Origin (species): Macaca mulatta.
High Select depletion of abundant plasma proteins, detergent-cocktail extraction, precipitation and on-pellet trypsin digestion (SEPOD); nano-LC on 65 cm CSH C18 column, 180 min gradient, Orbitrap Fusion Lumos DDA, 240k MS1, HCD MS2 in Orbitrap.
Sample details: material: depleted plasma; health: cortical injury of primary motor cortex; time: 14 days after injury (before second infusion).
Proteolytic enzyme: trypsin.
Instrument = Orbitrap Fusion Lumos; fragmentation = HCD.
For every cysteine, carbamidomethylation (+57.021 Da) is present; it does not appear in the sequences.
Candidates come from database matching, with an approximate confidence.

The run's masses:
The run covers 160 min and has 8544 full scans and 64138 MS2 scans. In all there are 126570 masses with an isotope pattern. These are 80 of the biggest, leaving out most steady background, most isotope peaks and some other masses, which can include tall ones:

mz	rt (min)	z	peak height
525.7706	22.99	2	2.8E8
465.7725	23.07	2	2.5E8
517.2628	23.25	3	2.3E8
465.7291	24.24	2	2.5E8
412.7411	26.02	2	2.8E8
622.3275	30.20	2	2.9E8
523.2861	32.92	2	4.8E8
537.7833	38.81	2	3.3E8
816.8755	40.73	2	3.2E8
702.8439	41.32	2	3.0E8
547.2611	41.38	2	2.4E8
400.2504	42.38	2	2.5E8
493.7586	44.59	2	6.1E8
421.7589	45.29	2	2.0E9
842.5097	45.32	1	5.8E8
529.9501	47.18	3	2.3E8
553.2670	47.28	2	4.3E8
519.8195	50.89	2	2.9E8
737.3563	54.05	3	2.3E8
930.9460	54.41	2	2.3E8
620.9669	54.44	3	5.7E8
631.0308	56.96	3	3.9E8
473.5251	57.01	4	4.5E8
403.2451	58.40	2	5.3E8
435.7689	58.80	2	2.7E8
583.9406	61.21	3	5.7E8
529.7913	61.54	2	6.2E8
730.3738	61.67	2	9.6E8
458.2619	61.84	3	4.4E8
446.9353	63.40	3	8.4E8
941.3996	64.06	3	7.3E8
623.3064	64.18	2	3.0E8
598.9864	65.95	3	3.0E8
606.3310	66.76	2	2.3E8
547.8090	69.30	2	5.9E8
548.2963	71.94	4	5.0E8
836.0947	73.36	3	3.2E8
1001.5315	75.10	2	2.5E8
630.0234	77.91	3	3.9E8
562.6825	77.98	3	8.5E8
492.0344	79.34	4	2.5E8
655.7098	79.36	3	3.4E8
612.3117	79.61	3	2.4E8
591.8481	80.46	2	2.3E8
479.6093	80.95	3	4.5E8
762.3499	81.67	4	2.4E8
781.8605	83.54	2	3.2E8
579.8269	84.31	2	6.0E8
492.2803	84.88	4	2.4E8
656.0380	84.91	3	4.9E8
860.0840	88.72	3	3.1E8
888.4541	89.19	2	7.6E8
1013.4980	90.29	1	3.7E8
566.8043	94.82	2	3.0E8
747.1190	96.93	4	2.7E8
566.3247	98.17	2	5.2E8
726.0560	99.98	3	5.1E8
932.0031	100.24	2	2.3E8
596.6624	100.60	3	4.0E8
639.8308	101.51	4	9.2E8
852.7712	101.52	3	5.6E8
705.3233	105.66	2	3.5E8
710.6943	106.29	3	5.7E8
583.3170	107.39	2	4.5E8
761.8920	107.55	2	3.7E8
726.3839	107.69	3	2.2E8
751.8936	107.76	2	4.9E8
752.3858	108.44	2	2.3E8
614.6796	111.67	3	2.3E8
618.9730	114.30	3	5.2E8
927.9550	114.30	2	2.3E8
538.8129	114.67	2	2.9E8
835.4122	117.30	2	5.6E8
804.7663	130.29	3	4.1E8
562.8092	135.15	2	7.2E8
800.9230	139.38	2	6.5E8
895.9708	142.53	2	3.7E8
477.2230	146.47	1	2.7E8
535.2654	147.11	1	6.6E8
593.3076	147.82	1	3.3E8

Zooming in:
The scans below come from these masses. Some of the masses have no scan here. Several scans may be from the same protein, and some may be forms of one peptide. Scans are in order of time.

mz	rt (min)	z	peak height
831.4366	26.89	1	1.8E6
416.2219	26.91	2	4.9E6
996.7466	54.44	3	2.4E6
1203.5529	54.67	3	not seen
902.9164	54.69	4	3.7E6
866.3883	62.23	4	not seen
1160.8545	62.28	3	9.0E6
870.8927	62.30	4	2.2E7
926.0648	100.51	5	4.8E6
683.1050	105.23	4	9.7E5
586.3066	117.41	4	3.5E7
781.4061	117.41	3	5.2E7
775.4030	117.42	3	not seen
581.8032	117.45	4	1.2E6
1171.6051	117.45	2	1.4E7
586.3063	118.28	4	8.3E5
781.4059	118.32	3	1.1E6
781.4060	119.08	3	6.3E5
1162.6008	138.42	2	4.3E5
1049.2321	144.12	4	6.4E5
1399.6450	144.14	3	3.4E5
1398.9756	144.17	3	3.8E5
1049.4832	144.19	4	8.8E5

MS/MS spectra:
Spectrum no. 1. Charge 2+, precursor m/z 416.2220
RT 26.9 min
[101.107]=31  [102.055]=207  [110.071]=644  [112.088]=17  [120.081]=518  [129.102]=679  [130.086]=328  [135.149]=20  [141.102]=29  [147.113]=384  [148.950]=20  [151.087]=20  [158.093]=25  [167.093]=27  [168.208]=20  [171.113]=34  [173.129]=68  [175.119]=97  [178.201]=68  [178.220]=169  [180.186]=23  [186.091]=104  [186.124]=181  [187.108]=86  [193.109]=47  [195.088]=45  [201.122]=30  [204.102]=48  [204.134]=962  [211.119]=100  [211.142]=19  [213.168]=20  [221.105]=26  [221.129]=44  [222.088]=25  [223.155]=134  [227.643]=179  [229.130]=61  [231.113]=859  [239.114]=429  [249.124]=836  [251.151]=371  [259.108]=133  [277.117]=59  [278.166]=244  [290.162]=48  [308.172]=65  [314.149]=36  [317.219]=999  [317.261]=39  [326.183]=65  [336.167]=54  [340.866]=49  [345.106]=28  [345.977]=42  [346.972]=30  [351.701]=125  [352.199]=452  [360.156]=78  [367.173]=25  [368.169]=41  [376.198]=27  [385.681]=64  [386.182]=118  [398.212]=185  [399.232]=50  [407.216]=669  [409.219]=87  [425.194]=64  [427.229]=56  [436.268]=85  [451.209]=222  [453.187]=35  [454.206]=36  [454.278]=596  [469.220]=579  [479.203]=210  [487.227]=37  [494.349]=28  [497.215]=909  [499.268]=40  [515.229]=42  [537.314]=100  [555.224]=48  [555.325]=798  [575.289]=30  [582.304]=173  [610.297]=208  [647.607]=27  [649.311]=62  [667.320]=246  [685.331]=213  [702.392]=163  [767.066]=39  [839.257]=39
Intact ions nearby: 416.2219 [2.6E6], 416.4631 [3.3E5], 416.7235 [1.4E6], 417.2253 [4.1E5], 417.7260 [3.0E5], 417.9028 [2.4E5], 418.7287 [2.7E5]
Assignment: EFTHLGK (0.99)
From: Vitamin D-binding protein (GC, G7MT44)
Fragment annotation: 101.107 (Imm-K) | 102.055 (a1+) | 110.071 (Imm-H) | 120.081 (Imm-F) | 129.102 (y1-H2O+) | 130.086 (y1-NH3+) | 147.113 (y1+) | 171.113 (internal LG) | 186.124 (y2-H2O+) | 187.108 (y2-NH3+) | 204.134 (y2+) | 211.119 (internal TH-CO) | 221.105 (internal TH-H2O) | 223.155 (internal HL-CO) | 227.643 (y4++) | 239.114 (internal TH) | 249.124 (a2+) | 251.151 (internal HL) | 259.108 (b2-H2O+) | 277.117 (b2+) | 278.166 (y5++) | 308.172 (internal HLG) | 317.219 (y3+) | 351.701 (y6++) | 352.199 (internal THL) | 360.156 (b3-H2O+) | 386.182 (internal FTH) | 407.216 (p-H2O++) | 409.219 (internal THLG) | 436.268 (y4-H2O+) | 454.278 (y4+) | 487.227 (a4+) | 497.215 (b4-H2O+) | 499.268 (internal FTHL) | 515.229 (b4+) | 537.314 (y5-H2O+) | 555.325 (y5+) | 610.297 (b5-H2O+) | 667.320 (b6-H2O+) | 685.331 (b6+) | 702.392 (y6+)

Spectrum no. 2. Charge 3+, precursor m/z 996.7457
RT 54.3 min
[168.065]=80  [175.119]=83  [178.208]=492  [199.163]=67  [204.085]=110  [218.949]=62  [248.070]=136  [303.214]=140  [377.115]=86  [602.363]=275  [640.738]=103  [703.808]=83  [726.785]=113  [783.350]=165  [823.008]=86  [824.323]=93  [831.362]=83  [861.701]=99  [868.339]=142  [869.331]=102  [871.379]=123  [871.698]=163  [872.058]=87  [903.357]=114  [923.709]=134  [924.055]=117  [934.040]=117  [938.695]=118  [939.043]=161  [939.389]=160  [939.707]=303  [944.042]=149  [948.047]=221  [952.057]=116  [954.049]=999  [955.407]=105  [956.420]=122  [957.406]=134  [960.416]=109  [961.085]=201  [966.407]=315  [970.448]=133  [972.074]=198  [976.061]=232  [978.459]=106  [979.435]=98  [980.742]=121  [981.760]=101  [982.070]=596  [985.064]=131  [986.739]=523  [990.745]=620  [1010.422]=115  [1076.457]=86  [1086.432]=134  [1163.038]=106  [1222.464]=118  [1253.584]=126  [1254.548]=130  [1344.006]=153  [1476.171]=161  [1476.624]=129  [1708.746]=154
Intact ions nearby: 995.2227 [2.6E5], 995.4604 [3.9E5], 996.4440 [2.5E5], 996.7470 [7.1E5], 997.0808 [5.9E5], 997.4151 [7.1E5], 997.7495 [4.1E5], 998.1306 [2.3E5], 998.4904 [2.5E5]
Assignment: SCESNSPFPVHPGTAECCTTEGLERK with a calcium ion in place of two protons (+37.947 Da); the site is not settled (0.40); or another sequence or form (0.60)
From: Vitamin D-binding protein (GC, G7MT44), if the peptide is right
Fragment annotation: 248.070 (b2+) | 303.214 (y2+) | 602.363 (y5+) | 640.738 (b11++) | 868.339 (b16++) | 990.745 (p-H2O+++)

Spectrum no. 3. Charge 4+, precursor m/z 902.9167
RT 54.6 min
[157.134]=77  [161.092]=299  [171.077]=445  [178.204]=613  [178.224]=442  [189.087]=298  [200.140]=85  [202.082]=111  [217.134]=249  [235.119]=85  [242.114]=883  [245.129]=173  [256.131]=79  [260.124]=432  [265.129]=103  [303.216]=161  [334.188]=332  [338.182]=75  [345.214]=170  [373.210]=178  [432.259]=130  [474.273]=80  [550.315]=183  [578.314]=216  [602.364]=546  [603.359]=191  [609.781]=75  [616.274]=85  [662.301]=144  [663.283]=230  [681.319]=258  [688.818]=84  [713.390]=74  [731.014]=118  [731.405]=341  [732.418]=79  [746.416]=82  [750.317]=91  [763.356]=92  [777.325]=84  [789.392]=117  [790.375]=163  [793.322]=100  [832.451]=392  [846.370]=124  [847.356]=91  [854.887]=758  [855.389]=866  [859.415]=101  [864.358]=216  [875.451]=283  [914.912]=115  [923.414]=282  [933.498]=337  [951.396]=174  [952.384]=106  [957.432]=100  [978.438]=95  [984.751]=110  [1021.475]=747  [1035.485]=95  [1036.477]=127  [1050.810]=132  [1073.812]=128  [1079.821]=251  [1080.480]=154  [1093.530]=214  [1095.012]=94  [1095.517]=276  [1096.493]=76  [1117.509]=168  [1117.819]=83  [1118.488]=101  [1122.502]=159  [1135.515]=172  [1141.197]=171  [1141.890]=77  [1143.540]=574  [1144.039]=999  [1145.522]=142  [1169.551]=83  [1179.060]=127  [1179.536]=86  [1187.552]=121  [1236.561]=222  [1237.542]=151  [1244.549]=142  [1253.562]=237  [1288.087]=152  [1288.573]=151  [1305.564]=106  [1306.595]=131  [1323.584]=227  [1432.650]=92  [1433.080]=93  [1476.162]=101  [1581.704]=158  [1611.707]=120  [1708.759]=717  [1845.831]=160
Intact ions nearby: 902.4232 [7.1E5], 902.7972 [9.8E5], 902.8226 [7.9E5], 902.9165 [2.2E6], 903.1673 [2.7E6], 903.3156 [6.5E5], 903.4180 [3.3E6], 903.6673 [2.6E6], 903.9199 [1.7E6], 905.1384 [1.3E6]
Assignment: TSALSAKSCESNSPFPVHPGTAECCTTEGLERK (0.99)
From: Vitamin D-binding protein (GC, G7MT44)
Fragment annotation: 161.092 (a2+) | 171.077 (b2-H2O+) | 189.087 (b2+) | 200.140 (internal AK) | 202.082 (internal SN) | 217.134 (internal PF-CO) | 235.119 (internal HP) | 242.114 (b3-H2O+) | 245.129 (internal PF) | 256.131 (internal PGT) | 260.124 (b3+) | 303.216 (y2+) | 334.188 (internal PVH) | 345.214 (a4+) | 373.210 (b4+) | 432.259 (y3+) | 602.364 (y5+) | 609.781 (b12-H2O++) | 662.301 (b13++) | 681.319 (y18+++) | 713.390 (y6-H2O+) | 731.405 (y6+) | 746.416 (b8+) | 832.451 (y7+) | 846.370 (y15-NH3++) | 854.887 (y15++) | 855.389 (y15++ M+1) | 914.912 (y16-NH3++) | 923.414 (y16++) | 933.498 (y8+) | 1021.475 (y18++) | 1035.485 (b10+) | 1093.530 (y9+) | 1095.012 (y19++) | 1122.502 (b11+) | 1143.540 (y20++) | 1144.039 (y20++ M+1) | 1169.551 (b23-H2O++) | 1236.561 (b12+) | 1253.562 (y10+) | 1305.564 (b13-H2O+) | 1323.584 (b13+) | 1611.707 (y14+) | 1708.759 (y15+) | 1845.831 (y16+)

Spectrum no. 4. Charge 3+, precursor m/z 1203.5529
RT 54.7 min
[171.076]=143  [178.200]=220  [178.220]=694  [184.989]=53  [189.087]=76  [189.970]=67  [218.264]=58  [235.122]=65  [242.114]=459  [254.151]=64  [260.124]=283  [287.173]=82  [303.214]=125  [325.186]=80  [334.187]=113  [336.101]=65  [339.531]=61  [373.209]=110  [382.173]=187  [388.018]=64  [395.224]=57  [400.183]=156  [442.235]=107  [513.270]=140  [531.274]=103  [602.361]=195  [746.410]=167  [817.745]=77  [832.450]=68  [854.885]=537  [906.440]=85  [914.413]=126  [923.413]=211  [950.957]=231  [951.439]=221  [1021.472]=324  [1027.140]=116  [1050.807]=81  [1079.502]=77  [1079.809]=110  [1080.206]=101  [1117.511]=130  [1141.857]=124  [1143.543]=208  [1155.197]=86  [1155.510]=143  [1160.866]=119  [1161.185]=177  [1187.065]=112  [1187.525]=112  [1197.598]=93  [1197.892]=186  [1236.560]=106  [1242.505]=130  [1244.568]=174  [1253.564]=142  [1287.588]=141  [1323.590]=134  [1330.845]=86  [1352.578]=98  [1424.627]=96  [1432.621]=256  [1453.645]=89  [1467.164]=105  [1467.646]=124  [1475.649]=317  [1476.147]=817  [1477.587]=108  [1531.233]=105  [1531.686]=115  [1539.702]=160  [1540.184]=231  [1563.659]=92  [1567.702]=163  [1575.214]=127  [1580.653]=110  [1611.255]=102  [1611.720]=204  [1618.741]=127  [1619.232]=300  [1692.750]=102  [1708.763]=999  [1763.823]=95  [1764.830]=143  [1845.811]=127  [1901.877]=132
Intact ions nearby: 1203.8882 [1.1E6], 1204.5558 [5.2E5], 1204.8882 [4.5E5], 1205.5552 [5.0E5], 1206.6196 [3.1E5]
The same neutral mass as scan 3, at another charge and at about the same time. Recurring here: scan 3's y10+, y14+, y15+, y15++, y16+, y16++, y18++ and y20++.
Assignment: TSALSAKSCESNSPFPVHPGTAECCTTEGLERK (0.99)
From: Vitamin D-binding protein (GC, G7MT44)
Fragment annotation: 171.076 (b2-H2O+) | 189.087 (b2+) | 235.122 (internal HP) | 242.114 (b3-H2O+) | 260.124 (b3+) | 287.173 (internal SAK) | 303.214 (y2+) | 334.187 (internal PVH) | 373.209 (b4+) | 442.235 (b5-H2O+) | 513.270 (b6-H2O+) | 531.274 (b6+) | 602.361 (y5+) | 746.410 (b8+) | 832.450 (y7+) | 854.885 (y15++) | 906.440 (b9+) | 914.413 (y16-H2O++) | 923.413 (y16++) | 950.957 (b18++) | 1021.472 (y18++) | 1143.543 (y20++) | 1187.065 (y21++) | 1197.892 (p-NH3+++) | 1236.560 (b12+) | 1253.564 (y10+) | 1287.588 (y23++) | 1323.590 (b13+) | 1453.645 (y12+) | 1475.649 (y26++) | 1476.147 (y26++ M+1) | 1539.702 (y27++) | 1567.702 (b15+) | 1575.214 (y28++) | 1611.720 (y14+) | 1618.741 (y29++) | 1619.232 (y29++ M+1) | 1708.763 (y15+) | 1763.823 (b17+) | 1764.830 (b17+ M+1) | 1845.811 (y16+)

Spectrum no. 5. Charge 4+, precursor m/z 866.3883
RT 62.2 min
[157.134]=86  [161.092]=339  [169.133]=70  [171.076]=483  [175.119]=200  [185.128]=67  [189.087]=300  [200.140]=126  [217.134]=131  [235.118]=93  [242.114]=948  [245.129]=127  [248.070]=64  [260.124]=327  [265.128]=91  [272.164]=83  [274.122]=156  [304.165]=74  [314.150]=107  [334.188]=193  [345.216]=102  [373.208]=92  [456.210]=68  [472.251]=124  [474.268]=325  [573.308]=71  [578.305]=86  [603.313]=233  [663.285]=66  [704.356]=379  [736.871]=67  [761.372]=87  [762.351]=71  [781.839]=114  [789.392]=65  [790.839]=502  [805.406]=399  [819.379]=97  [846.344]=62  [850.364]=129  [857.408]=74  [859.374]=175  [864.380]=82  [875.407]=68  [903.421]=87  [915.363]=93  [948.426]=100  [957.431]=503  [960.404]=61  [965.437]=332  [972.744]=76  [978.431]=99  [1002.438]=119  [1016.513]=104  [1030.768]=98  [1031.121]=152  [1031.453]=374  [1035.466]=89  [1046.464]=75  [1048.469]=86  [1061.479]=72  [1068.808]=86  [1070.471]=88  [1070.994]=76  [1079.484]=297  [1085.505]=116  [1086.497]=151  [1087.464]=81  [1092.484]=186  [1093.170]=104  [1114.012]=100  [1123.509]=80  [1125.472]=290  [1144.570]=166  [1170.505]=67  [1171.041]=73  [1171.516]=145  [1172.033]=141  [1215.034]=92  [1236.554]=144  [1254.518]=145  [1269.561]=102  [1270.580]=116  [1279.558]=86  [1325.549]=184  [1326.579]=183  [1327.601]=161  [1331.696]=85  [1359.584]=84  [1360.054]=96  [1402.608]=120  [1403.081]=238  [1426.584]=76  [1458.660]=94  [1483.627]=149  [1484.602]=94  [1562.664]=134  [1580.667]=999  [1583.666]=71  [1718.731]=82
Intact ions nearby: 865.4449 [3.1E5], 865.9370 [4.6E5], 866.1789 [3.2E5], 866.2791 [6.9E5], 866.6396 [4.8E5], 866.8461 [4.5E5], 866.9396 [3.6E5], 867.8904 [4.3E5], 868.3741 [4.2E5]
Compared with scan 4, this peptide measures about 146.11 Da lighter. Recurring here: scan 4's b2+, b3+, b4+ and b12+. Moved by the same mass, divided by the ion's charge: that scan's y21++ to 1114.012 (y20++ here).
Assignment: TSALSAKSCESNS(-h2o)PFPVHPGTAECCTTEGLER (0.80); or another sequence or form (0.20)
From: Vitamin D-binding protein (GC, G7MT44), if the peptide is right
Fragment annotation: 157.134 (internal AL-CO) | 161.092 (a2+) | 171.076 (b2-H2O+) | 175.119 (y1+) | 185.128 (internal AL) | 189.087 (b2+) | 200.140 (internal AK) | 217.134 (internal PF-CO) | 235.118 (internal HP) | 242.114 (b3-H2O+) | 245.129 (internal PF) | 248.070 (internal SC) | 260.124 (b3+) | 304.165 (y2+) | 314.150 (internal S(-h2o)PF) | 334.188 (internal PVH) | 345.216 (a4+) | 373.208 (b4+) | 456.210 (internal PGTAE) | 474.268 (y4+) | 603.313 (y5+) | 663.285 (y11++) | 704.356 (y6+) | 781.839 (y14-H2O++) | 790.839 (y14++) | 805.406 (y7+) | 850.364 (y15-H2O++) | 859.374 (y15++) | 948.426 (y8-NH3+) | 957.431 (y17++) | 965.437 (y8+) | 1030.768 (y28+++) | 1035.466 (b10+) | 1070.471 (y19-H2O++) | 1070.994 (y19-NH3++) | 1079.484 (y19++) | 1114.012 (y20++) | 1125.472 (y9+) | 1171.041 (y21++) | 1236.554 (b12+) | 1254.518 (y10+) | 1325.549 (y11+) | 1402.608 (b14+) | 1426.584 (y12+) | 1483.627 (y13+) | 1562.664 (y14-H2O+) | 1580.667 (y14+)

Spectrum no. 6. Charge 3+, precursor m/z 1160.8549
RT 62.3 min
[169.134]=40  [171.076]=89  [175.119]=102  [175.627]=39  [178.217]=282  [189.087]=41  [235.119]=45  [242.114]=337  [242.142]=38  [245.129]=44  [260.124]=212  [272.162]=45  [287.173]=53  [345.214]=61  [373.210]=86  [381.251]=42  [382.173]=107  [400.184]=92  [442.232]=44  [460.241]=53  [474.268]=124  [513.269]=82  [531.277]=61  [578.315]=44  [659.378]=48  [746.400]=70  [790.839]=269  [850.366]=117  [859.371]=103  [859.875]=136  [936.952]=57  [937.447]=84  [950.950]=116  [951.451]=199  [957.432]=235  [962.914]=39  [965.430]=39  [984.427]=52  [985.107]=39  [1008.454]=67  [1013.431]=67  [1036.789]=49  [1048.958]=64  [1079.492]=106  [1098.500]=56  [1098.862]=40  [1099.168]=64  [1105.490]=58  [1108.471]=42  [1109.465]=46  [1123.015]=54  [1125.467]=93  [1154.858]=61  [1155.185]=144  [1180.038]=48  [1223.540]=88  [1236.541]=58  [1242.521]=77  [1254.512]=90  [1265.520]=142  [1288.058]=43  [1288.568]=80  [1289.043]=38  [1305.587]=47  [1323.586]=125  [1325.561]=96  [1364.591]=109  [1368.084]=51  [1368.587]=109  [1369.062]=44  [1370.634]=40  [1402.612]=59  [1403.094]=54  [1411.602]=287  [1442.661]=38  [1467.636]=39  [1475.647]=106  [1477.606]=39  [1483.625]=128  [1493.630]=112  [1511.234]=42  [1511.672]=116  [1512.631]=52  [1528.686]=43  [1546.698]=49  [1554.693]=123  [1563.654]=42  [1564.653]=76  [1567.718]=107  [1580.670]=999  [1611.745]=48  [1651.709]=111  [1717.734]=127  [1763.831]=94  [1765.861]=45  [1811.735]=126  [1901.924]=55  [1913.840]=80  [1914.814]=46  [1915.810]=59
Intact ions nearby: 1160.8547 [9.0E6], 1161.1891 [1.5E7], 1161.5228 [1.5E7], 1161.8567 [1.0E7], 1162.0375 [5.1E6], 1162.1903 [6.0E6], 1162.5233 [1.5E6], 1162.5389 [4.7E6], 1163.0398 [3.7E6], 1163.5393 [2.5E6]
Compared with scan 4, this peptide measures about 128.09 Da lighter. The peaks in common include that scan's b4+, b6+, b8+, b12+, b13+, b15+, b17+ and b18++. Moved by the same mass: scan 4's y2+ to 175.119 (y1+ here), y5+ to 474.268 (y4+ here), y10+ to 1125.467 (y9+ here), y12+ to 1325.561 (y11+ here), y14+ to 1483.625 (y13+ here).
Assignment: TSALSAKSCESNSPFPVHPGTAECCTTEGLER (0.99)
From: Vitamin D-binding protein (GC, G7MT44)
Fragment annotation: 171.076 (b2-H2O+) | 175.119 (y1+) | 189.087 (b2+) | 235.119 (internal HP) | 242.114 (b3-H2O+) | 245.129 (internal PF) | 260.124 (b3+) | 272.162 (internal SAL) | 287.173 (internal SAK) | 345.214 (a4+) | 373.210 (b4+) | 442.232 (b5-H2O+) | 460.241 (b5+) | 474.268 (y4+) | 513.269 (b6-H2O+) | 531.277 (b6+) | 659.378 (b7+) | 746.400 (b8+) | 790.839 (y14++) | 850.366 (y15-H2O++) | 859.371 (y15++) | 859.875 (y15++ M+1) | 950.950 (b18++) | 951.451 (b18++ M+1) | 957.432 (y17++) | 965.430 (y8+) | 1079.492 (y19++) | 1105.490 (b11-NH3+) | 1123.015 (y20++) | 1125.467 (y9+) | 1154.858 (p-H2O+++) | 1155.185 (p-NH3+++) | 1180.038 (y21++) | 1223.540 (y22++) | 1236.541 (b12+) | 1254.512 (y10+) | 1288.058 (y23++) | 1288.568 (y23++ M+1) | 1305.587 (b13-H2O+) | 1323.586 (b13+) | 1325.561 (y11+) | 1368.084 (y24++) | 1368.587 (y24++ M+1) | 1402.612 (b14-H2O+) | 1403.094 (y25-NH3++) | 1411.602 (y25++) | 1475.647 (y26++) | 1483.625 (y13+) | 1554.693 (y28++) | 1563.654 (y14-NH3+) | 1564.653 (y14-NH3+ M+1) | 1567.718 (b15+) | 1580.670 (y14+) | 1717.734 (y15+) | 1763.831 (b17+) | 1913.840 (y17+)

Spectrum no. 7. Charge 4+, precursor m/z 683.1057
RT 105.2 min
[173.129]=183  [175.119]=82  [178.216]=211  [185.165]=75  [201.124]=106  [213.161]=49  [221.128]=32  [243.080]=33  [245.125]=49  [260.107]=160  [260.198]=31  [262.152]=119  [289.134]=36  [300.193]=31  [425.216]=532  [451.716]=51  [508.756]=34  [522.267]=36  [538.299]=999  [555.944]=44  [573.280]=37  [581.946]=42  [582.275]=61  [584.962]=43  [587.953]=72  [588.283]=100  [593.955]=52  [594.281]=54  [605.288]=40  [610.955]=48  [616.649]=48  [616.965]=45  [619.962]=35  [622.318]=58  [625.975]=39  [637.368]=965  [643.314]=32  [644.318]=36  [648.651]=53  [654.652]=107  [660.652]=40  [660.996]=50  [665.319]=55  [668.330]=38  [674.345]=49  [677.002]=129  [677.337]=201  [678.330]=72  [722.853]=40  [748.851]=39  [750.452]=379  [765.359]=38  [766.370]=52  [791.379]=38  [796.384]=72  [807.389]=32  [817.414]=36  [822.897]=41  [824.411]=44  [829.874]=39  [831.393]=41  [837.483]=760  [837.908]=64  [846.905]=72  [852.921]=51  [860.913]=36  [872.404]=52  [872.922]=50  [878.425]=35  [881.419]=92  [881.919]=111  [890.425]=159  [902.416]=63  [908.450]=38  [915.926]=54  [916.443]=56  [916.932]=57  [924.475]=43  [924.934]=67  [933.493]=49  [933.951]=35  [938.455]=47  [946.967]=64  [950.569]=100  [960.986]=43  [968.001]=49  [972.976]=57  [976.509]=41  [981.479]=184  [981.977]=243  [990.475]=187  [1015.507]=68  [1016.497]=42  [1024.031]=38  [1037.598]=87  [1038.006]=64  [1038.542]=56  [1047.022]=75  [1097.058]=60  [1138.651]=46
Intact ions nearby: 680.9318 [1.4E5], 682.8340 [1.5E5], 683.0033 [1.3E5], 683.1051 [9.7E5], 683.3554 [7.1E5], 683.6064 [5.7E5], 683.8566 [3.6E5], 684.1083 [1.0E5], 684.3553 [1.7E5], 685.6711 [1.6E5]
Assignment: VCKEFTHLGKEDFTSLSLVLYSR (0.99)
From: Vitamin D-binding protein (GC, G7MT44)
Fragment annotation: 173.129 (internal SL-CO) | 175.119 (y1+) | 185.165 (internal LV-CO) | 201.124 (internal SL) | 213.161 (internal LV) | 245.125 (y2-NH3+) | 260.107 (b2+) | 262.152 (y2+) | 289.134 (internal CK) | 300.193 (internal SLV) | 425.216 (y3+) | 451.716 (b7++) | 538.299 (y4+) | 593.955 (b15+++) | 637.368 (y5+) | 660.652 (b17+++) | 722.853 (b12++) | 750.452 (y6+) | 765.359 (b6+) | 796.384 (b13++) | 837.483 (y7+) | 837.908 (b14-H2O++) | 846.905 (b14++) | 881.419 (b15-H2O++) | 881.919 (b15-NH3++) | 890.425 (b15++) | 902.416 (b7+) | 938.455 (b16-NH3++) | 946.967 (b16++) | 950.569 (y8+) | 981.479 (b17-H2O++) | 981.977 (b17-NH3++) | 990.475 (b17++) | 1015.507 (b8+) | 1037.598 (y9+) | 1047.022 (b18++) | 1138.651 (y10+)

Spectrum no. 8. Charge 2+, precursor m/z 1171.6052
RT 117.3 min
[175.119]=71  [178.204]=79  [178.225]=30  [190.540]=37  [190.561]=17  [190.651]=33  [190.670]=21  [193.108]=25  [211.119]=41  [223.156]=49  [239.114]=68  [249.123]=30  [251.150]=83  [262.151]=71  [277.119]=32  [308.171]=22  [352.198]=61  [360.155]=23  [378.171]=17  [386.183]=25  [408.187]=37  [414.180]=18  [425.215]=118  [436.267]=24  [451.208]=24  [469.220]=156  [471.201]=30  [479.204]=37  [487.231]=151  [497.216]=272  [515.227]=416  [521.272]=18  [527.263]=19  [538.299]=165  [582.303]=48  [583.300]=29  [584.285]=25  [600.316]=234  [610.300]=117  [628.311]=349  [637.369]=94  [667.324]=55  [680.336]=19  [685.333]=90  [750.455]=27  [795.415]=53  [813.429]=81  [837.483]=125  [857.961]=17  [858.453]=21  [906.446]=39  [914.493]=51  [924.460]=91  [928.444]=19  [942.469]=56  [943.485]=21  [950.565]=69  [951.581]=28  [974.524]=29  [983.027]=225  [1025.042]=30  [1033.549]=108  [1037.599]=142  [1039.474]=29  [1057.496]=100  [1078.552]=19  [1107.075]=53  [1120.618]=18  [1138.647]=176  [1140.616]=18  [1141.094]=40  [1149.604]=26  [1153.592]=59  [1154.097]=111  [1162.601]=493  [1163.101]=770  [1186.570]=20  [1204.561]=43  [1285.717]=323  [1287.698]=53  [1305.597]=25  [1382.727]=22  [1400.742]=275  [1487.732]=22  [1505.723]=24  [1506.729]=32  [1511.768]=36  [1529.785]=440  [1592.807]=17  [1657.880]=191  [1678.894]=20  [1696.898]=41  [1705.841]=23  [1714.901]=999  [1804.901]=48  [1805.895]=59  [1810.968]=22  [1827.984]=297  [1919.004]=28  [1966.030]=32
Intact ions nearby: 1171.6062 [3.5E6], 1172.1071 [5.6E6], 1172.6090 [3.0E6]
Against scan 7, this peptide measures about 387.20 Da lighter. Shared peaks include that scan's y3+, y4+, y5+, y6+, y7+, y8+, y9+ and y10+. Moved by the same mass: that scan's b7+ to 515.227 (b4+ here), b8+ to 628.311 (b5+ here).
Assignment: EFTHLGKEDFTSLSLVLYSR (0.99)
From: Vitamin D-binding protein (GC, G7MT44)
Fragment annotation: 175.119 (y1+) | 211.119 (internal TH-CO) | 223.156 (internal HL-CO) | 239.114 (internal TH) | 249.123 (a2+) | 251.150 (internal HL) | 262.151 (y2+) | 277.119 (b2+) | 308.171 (internal HLG) | 352.198 (internal THL) | 360.155 (b3-H2O+) | 386.183 (internal FTH) | 408.187 (y3-NH3+) | 425.215 (y3+) | 436.267 (internal HLGK) | 487.231 (a4+) | 497.216 (b4-H2O+) | 515.227 (b4+) | 521.272 (y4-NH3+) | 538.299 (y4+) | 600.316 (a5+) | 610.300 (b5-H2O+) | 628.311 (b5+) | 637.369 (y5+) | 667.324 (b6-H2O+) | 685.333 (b6+) | 750.455 (y6+) | 795.415 (b7-H2O+) | 813.429 (b7+) | 837.483 (y7+) | 857.961 (y15++) | 914.493 (y16++) | 924.460 (b8-H2O+) | 942.469 (b8+) | 950.565 (y8+) | 983.027 (y17++) | 1025.042 (y18-NH3++) | 1033.549 (y18++) | 1037.599 (y9+) | 1057.496 (b9+) | 1107.075 (y19++) | 1138.647 (y10+) | 1162.601 (p-H2O++) | 1163.101 (p-NH3++) | 1204.561 (b10+) | 1285.717 (y11+) | 1382.727 (y12-H2O+) | 1400.742 (y12+) | 1505.723 (b13+) | 1506.729 (b13+ M+1) | 1511.768 (y13-H2O+) | 1529.785 (y13+) | 1657.880 (y14+) | 1696.898 (y15-H2O+) | 1705.841 (b15+) | 1714.901 (y15+) | 1804.901 (b16+) | 1805.895 (b16+ M+1) | 1810.968 (y16-NH3+) | 1827.984 (y16+)

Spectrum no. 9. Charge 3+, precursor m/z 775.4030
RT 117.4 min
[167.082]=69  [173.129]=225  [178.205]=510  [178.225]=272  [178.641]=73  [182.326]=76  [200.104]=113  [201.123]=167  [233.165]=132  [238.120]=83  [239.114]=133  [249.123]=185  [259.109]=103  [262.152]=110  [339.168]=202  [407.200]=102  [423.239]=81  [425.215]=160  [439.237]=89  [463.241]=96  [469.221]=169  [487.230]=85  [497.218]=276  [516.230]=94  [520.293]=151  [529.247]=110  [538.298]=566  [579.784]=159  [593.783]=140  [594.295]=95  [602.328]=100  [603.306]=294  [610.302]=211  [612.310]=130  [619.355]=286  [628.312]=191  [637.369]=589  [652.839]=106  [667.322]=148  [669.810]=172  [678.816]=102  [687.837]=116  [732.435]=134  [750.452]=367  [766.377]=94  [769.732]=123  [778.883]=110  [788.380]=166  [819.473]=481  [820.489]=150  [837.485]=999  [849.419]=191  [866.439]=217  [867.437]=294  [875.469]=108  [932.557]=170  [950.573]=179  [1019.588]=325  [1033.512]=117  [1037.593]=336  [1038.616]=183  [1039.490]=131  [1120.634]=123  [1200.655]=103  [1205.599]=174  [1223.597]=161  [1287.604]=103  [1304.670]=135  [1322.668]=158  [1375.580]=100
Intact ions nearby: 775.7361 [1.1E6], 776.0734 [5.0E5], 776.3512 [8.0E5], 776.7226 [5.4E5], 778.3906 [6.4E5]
Assignment: not identified

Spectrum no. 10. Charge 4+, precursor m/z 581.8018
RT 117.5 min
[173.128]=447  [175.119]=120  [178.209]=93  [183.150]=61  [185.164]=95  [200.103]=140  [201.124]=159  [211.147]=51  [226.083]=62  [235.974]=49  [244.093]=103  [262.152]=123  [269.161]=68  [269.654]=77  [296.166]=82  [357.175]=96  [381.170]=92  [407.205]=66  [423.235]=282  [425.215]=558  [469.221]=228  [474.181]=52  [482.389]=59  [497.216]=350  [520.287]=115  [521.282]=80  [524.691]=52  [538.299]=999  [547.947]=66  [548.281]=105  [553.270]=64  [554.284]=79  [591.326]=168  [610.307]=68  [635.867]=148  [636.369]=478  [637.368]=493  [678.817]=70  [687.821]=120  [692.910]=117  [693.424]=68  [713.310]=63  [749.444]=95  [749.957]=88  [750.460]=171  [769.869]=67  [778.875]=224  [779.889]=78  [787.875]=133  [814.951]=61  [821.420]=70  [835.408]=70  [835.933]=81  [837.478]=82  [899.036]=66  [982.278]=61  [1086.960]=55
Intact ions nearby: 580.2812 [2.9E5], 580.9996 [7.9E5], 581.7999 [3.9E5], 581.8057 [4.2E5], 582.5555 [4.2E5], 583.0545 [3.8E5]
Against scan 8, the neutral mass is about 18.02 Da lighter. Shared peaks include that scan's y1+, y2+, y3+, y4+, y5+, y6+ and y7+. Shifted by that mass: scan 8's b4+ to 497.216.
Assignment: (pyro)-EFTHLGKEDFTSLSLVLYSR (0.65); or another sequence or form (0.35)
From: Vitamin D-binding protein (GC, G7MT44), if the peptide is right
Fragment annotation: 173.128 (internal SL-CO) | 175.119 (y1+) | 201.124 (internal SL) | 262.152 (y2+) | 269.654 (y4++) | 407.205 (y3-H2O+) | 425.215 (y3+) | 469.221 (a4+) | 497.216 (b4+) | 520.287 (y4-H2O+) | 538.299 (y4+) | 637.368 (y5+) | 678.817 (b12-H2O++) | 687.821 (b12++) | 750.460 (y6+) | 778.875 (b14-H2O++) | 787.875 (b14++) | 835.408 (b15-H2O++) | 837.478 (y7+)

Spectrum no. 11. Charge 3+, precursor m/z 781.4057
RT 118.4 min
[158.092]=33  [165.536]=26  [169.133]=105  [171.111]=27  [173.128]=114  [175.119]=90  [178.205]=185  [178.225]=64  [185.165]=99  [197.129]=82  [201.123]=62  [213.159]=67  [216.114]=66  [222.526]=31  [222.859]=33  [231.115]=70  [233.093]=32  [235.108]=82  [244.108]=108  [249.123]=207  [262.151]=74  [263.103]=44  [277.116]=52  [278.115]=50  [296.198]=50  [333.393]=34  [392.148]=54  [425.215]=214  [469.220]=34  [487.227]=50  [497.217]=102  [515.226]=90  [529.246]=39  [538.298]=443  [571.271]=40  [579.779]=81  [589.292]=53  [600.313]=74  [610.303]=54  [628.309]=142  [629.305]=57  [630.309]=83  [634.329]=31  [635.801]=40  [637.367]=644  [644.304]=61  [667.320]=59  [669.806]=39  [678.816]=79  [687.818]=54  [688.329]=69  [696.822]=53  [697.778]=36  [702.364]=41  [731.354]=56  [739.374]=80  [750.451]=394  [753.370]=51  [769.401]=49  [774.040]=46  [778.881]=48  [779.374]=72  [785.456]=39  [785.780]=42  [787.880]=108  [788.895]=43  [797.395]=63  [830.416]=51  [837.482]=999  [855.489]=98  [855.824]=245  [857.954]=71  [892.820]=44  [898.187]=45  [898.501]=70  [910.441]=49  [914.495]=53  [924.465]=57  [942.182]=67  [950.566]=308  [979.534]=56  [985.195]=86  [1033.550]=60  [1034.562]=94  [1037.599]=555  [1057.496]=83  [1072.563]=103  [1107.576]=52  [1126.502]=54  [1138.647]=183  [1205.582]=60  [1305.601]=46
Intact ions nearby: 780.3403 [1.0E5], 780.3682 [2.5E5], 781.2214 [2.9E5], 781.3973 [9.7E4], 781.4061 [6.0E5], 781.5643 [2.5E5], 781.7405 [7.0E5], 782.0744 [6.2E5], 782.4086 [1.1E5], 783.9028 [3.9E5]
The same neutral mass as scan 8, at another charge. Recurring here: that scan's y6+, y7+, y8+, y9+, y10+, y15++, y16++ and y18++.
Assignment: EFTHLGKEDFTSLSLVLYSR (0.99)
From: Vitamin D-binding protein (GC, G7MT44)
Fragment annotation: 158.092 (y1-NH3+) | 171.111 (internal LG) | 173.128 (internal SL-CO) | 175.119 (y1+) | 185.165 (internal LV-CO) | 201.123 (internal SL) | 213.159 (internal LV) | 235.108 (internal DF-CO) | 249.123 (a2+) | 262.151 (y2+) | 263.103 (internal DF) | 277.116 (b2+) | 392.148 (internal EDF) | 425.215 (y3+) | 487.227 (a4+) | 497.217 (b4-H2O+) | 515.226 (b4+) | 529.246 (b9++) | 538.298 (y4+) | 600.313 (a5+) | 610.303 (b5-H2O+) | 628.309 (b5+) | 637.367 (y5+) | 644.304 (b11-H2O++) | 667.320 (b6-H2O+) | 687.818 (b12-H2O++) | 696.822 (b12++) | 750.451 (y6+) | 753.370 (b13++) | 787.880 (b14-H2O++) | 837.482 (y7+) | 857.954 (y15++) | 914.495 (y16++) | 924.465 (b8-H2O+) | 950.566 (y8+) | 1033.550 (y18++) | 1037.599 (y9+) | 1057.496 (b9+) | 1138.647 (y10+) | 1305.601 (b11+)

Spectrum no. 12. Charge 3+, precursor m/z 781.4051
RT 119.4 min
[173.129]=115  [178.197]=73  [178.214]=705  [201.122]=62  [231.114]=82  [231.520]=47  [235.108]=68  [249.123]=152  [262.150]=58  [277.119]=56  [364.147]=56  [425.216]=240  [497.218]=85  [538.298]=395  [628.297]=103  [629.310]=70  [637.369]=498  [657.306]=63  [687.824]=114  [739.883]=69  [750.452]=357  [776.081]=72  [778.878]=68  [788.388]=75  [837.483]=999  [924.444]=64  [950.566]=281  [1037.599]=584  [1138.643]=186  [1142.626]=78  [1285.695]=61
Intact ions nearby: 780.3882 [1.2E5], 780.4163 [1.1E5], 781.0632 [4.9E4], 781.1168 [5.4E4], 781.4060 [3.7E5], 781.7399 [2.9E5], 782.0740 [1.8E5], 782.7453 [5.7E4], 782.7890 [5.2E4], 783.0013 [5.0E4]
Same precursor as scan 11. Recurring here: that scan's y3+, y4+, y5+, y6+, y7+, y8+, y9+ and y10+.
Assignment: EFTHLGKEDFTSLSLVLYSR (0.99)
From: Vitamin D-binding protein (GC, G7MT44)
Fragment annotation: 173.129 (internal SL-CO) | 201.122 (internal SL) | 249.123 (a2+) | 262.150 (y2+) | 277.119 (b2+) | 364.147 (internal DFT) | 425.216 (y3+) | 497.218 (b4-H2O+) | 538.298 (y4+) | 637.369 (y5+) | 687.824 (b12-H2O++) | 750.452 (y6+) | 837.483 (y7+) | 924.444 (b8-H2O+) | 950.566 (y8+) | 1037.599 (y9+) | 1138.643 (y10+)

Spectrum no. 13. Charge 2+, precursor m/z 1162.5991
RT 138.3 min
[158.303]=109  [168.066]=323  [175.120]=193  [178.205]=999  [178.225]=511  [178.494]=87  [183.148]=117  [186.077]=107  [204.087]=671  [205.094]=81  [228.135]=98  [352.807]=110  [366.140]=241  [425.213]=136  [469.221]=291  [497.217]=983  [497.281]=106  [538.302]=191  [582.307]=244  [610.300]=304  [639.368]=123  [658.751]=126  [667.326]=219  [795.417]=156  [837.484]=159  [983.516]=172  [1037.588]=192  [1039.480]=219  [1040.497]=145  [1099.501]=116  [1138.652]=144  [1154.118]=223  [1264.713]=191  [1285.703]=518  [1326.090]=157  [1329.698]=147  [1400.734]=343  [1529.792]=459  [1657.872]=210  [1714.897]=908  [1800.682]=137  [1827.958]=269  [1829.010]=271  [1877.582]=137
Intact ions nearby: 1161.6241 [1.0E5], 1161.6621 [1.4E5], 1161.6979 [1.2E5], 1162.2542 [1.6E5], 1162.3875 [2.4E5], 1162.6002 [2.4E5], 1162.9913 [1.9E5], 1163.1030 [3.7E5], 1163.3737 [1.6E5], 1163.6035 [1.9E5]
Compared with scan 12, this peptide measures about 18.01 Da lighter. The peaks in common include scan 12's y3+, y4+, y7+, y9+ and y10+.
Assignment: (pyro)-EFTHLGKEDFTSLSLVLYSR (0.60); or another sequence or form (0.40)
From: Vitamin D-binding protein (GC, G7MT44), if the peptide is right
Fragment annotation: 175.120 (y1+) | 425.213 (y3+) | 469.221 (a4+) | 497.217 (b4+) | 538.302 (y4+) | 582.307 (a5+) | 610.300 (b5+) | 667.326 (b6+) | 795.417 (b7+) | 837.484 (y7+) | 1037.588 (y9+) | 1039.480 (b9+) | 1138.652 (y10+) | 1285.703 (y11+) | 1400.734 (y12+) | 1529.792 (y13+) | 1657.872 (y14+) | 1714.897 (y15+) | 1827.958 (y16+)

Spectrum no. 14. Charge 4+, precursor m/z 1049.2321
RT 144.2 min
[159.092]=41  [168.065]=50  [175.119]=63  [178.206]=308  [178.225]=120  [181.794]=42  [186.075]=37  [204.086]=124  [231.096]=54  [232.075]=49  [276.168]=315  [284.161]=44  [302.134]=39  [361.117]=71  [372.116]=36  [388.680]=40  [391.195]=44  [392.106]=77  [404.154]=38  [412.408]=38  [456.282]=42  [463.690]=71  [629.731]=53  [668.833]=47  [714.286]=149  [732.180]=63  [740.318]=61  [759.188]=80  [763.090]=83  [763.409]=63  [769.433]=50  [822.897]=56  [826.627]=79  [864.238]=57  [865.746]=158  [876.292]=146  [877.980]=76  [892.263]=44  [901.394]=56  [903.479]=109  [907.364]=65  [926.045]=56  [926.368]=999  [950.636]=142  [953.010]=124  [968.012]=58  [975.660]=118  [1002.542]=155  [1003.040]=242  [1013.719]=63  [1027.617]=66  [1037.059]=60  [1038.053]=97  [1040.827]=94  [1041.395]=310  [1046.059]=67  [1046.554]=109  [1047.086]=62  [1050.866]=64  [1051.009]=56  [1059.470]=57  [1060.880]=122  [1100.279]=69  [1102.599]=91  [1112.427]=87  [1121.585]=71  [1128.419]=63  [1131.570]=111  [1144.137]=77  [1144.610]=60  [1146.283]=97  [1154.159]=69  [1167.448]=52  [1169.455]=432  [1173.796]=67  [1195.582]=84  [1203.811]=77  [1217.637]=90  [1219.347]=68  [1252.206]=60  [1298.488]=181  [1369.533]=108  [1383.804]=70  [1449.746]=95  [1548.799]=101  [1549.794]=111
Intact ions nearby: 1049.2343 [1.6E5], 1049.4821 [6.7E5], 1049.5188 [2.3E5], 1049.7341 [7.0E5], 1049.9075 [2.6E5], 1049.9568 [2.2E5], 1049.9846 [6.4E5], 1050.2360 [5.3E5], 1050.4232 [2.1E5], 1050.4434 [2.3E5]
Assignment: KFPSGTFEQVSQLVKEVVSLTEACCAEGADPDCYDTR (0.99)
From: Vitamin D-binding protein (GC, G7MT44)
Fragment annotation: 175.119 (y1+) | 231.096 (internal TE) | 232.075 (internal AC) | 276.168 (b2+) | 302.134 (internal TEA) | 361.117 (internal EAC) | 391.195 (y3+) | 392.106 (internal ACC) | 456.282 (internal VKEV) | 463.690 (y7++) | 668.833 (b12++) | 714.286 (y5+) | 903.479 (b16++) | 926.368 (y7+) | 953.010 (b17++) | 1002.542 (b18++) | 1003.040 (b18++ M+1) | 1037.059 (b19-H2O++) | 1041.395 (y8+) | 1046.059 (b19++) | 1046.554 (b19++ M+1) | 1102.599 (b20++) | 1112.427 (y9+) | 1144.137 (b21-H2O++) | 1144.610 (b21-NH3++) | 1169.455 (y10+) | 1217.637 (b22++) | 1298.488 (y11+) | 1369.533 (y12+) | 1449.746 (b13+) | 1548.799 (b14+) | 1549.794 (b14+ M+1)

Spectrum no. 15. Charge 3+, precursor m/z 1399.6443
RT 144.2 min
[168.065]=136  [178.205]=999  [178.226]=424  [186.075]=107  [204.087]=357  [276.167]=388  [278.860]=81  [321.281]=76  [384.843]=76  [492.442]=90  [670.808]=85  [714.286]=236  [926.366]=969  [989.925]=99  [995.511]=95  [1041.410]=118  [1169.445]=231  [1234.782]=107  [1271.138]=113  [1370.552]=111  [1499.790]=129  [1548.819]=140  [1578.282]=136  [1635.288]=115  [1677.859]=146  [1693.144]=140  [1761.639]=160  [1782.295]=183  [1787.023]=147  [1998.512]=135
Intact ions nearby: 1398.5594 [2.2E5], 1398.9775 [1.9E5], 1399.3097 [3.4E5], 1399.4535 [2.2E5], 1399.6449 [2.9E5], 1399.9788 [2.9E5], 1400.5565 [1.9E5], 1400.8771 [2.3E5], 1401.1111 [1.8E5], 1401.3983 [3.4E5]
Assignment: KFPSGTFEQVSQLVKEVVSLTEACCAEGADPDCYDTR selected as M+3 (0.60); or another sequence or form (0.40)
From: Vitamin D-binding protein (GC, G7MT44), if the peptide is right
Fragment annotation: 276.167 (b2+) | 714.286 (y5+) | 926.366 (y7+) | 1041.410 (y8+) | 1169.445 (y10+) | 1548.819 (b14+)

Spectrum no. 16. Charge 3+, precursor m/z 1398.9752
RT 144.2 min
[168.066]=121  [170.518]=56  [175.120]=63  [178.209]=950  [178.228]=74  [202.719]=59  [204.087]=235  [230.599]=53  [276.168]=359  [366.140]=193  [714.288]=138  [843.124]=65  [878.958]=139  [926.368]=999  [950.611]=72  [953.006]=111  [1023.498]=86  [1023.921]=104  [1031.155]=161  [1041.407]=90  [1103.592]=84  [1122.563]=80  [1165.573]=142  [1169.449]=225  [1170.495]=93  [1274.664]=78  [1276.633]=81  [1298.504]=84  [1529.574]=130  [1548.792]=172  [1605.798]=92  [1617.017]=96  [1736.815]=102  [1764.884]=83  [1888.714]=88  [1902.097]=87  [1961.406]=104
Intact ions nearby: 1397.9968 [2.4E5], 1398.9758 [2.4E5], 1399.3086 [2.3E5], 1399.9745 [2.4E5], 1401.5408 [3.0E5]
Assignment: KFPSGTFEQVSQLVKEVVSLTEACCAEGADPDCYDTR selected as M+1 (0.90)
From: Vitamin D-binding protein (GC, G7MT44)
Fragment annotation: 175.120 (y1+) | 276.168 (b2+) | 714.288 (y5+) | 926.368 (y7+) | 953.006 (b17++) | 1041.407 (y8+) | 1169.449 (y10+) | 1298.504 (y11+) | 1529.574 (y13+) | 1548.792 (b14+)

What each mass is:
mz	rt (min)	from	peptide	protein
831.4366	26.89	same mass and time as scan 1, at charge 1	EFTHLGK	Vitamin D-binding protein (G7MT44)
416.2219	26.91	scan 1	EFTHLGK	Vitamin D-binding protein (G7MT44)
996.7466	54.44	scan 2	SCESNSPFPVHPGTAECCTTEGLERK and a calcium ion in place of two protons (+37.947 Da), position not fixed by the fragments (only a guess)	Vitamin D-binding protein (G7MT44), if the peptide is right
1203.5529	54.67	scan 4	TSALSAKSCESNSPFPVHPGTAECCTTEGLERK	Vitamin D-binding protein (G7MT44)
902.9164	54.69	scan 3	TSALSAKSCESNSPFPVHPGTAECCTTEGLERK	Vitamin D-binding protein (G7MT44)
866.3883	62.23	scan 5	TSALSAKSCESNS(-h2o)PFPVHPGTAECCTTEGLER (uncertain)	Vitamin D-binding protein (G7MT44), if the peptide is right
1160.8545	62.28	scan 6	TSALSAKSCESNSPFPVHPGTAECCTTEGLER	Vitamin D-binding protein (G7MT44)
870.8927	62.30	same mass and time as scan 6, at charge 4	TSALSAKSCESNSPFPVHPGTAECCTTEGLER	Vitamin D-binding protein (G7MT44)
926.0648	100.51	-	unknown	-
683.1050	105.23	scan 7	VCKEFTHLGKEDFTSLSLVLYSR	Vitamin D-binding protein (G7MT44)
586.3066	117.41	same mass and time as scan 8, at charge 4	EFTHLGKEDFTSLSLVLYSR	Vitamin D-binding protein (G7MT44)
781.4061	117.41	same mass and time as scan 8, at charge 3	EFTHLGKEDFTSLSLVLYSR	Vitamin D-binding protein (G7MT44)
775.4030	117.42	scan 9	unknown	-
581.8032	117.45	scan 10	(pyro)-EFTHLGKEDFTSLSLVLYSR (uncertain)	Vitamin D-binding protein (G7MT44), if the peptide is right
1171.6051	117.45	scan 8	EFTHLGKEDFTSLSLVLYSR	Vitamin D-binding protein (G7MT44)
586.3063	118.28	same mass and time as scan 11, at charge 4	EFTHLGKEDFTSLSLVLYSR	Vitamin D-binding protein (G7MT44)
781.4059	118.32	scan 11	EFTHLGKEDFTSLSLVLYSR	Vitamin D-binding protein (G7MT44)
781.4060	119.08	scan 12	EFTHLGKEDFTSLSLVLYSR	Vitamin D-binding protein (G7MT44)
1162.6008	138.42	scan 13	(pyro)-EFTHLGKEDFTSLSLVLYSR (uncertain)	Vitamin D-binding protein (G7MT44), if the peptide is right
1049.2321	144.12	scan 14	KFPSGTFEQVSQLVKEVVSLTEACCAEGADPDCYDTR	Vitamin D-binding protein (G7MT44)
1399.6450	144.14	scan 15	KFPSGTFEQVSQLVKEVVSLTEACCAEGADPDCYDTR selected as M+3 (uncertain)	Vitamin D-binding protein (G7MT44), if the peptide is right
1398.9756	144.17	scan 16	KFPSGTFEQVSQLVKEVVSLTEACCAEGADPDCYDTR selected as M+1	Vitamin D-binding protein (G7MT44)
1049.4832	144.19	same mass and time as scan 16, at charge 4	KFPSGTFEQVSQLVKEVVSLTEACCAEGADPDCYDTR selected as M+1	Vitamin D-binding protein (G7MT44)

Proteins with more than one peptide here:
- Scans 1, 3, 4, 6, 7, 8, 11, 12, 14 and 16: 6 peptides of Vitamin D-binding protein (GC, G7MT44). These scans cover residues 44-136 of its 490 residues. Scans 2, 5, 10, 13 and 15 may belong here too.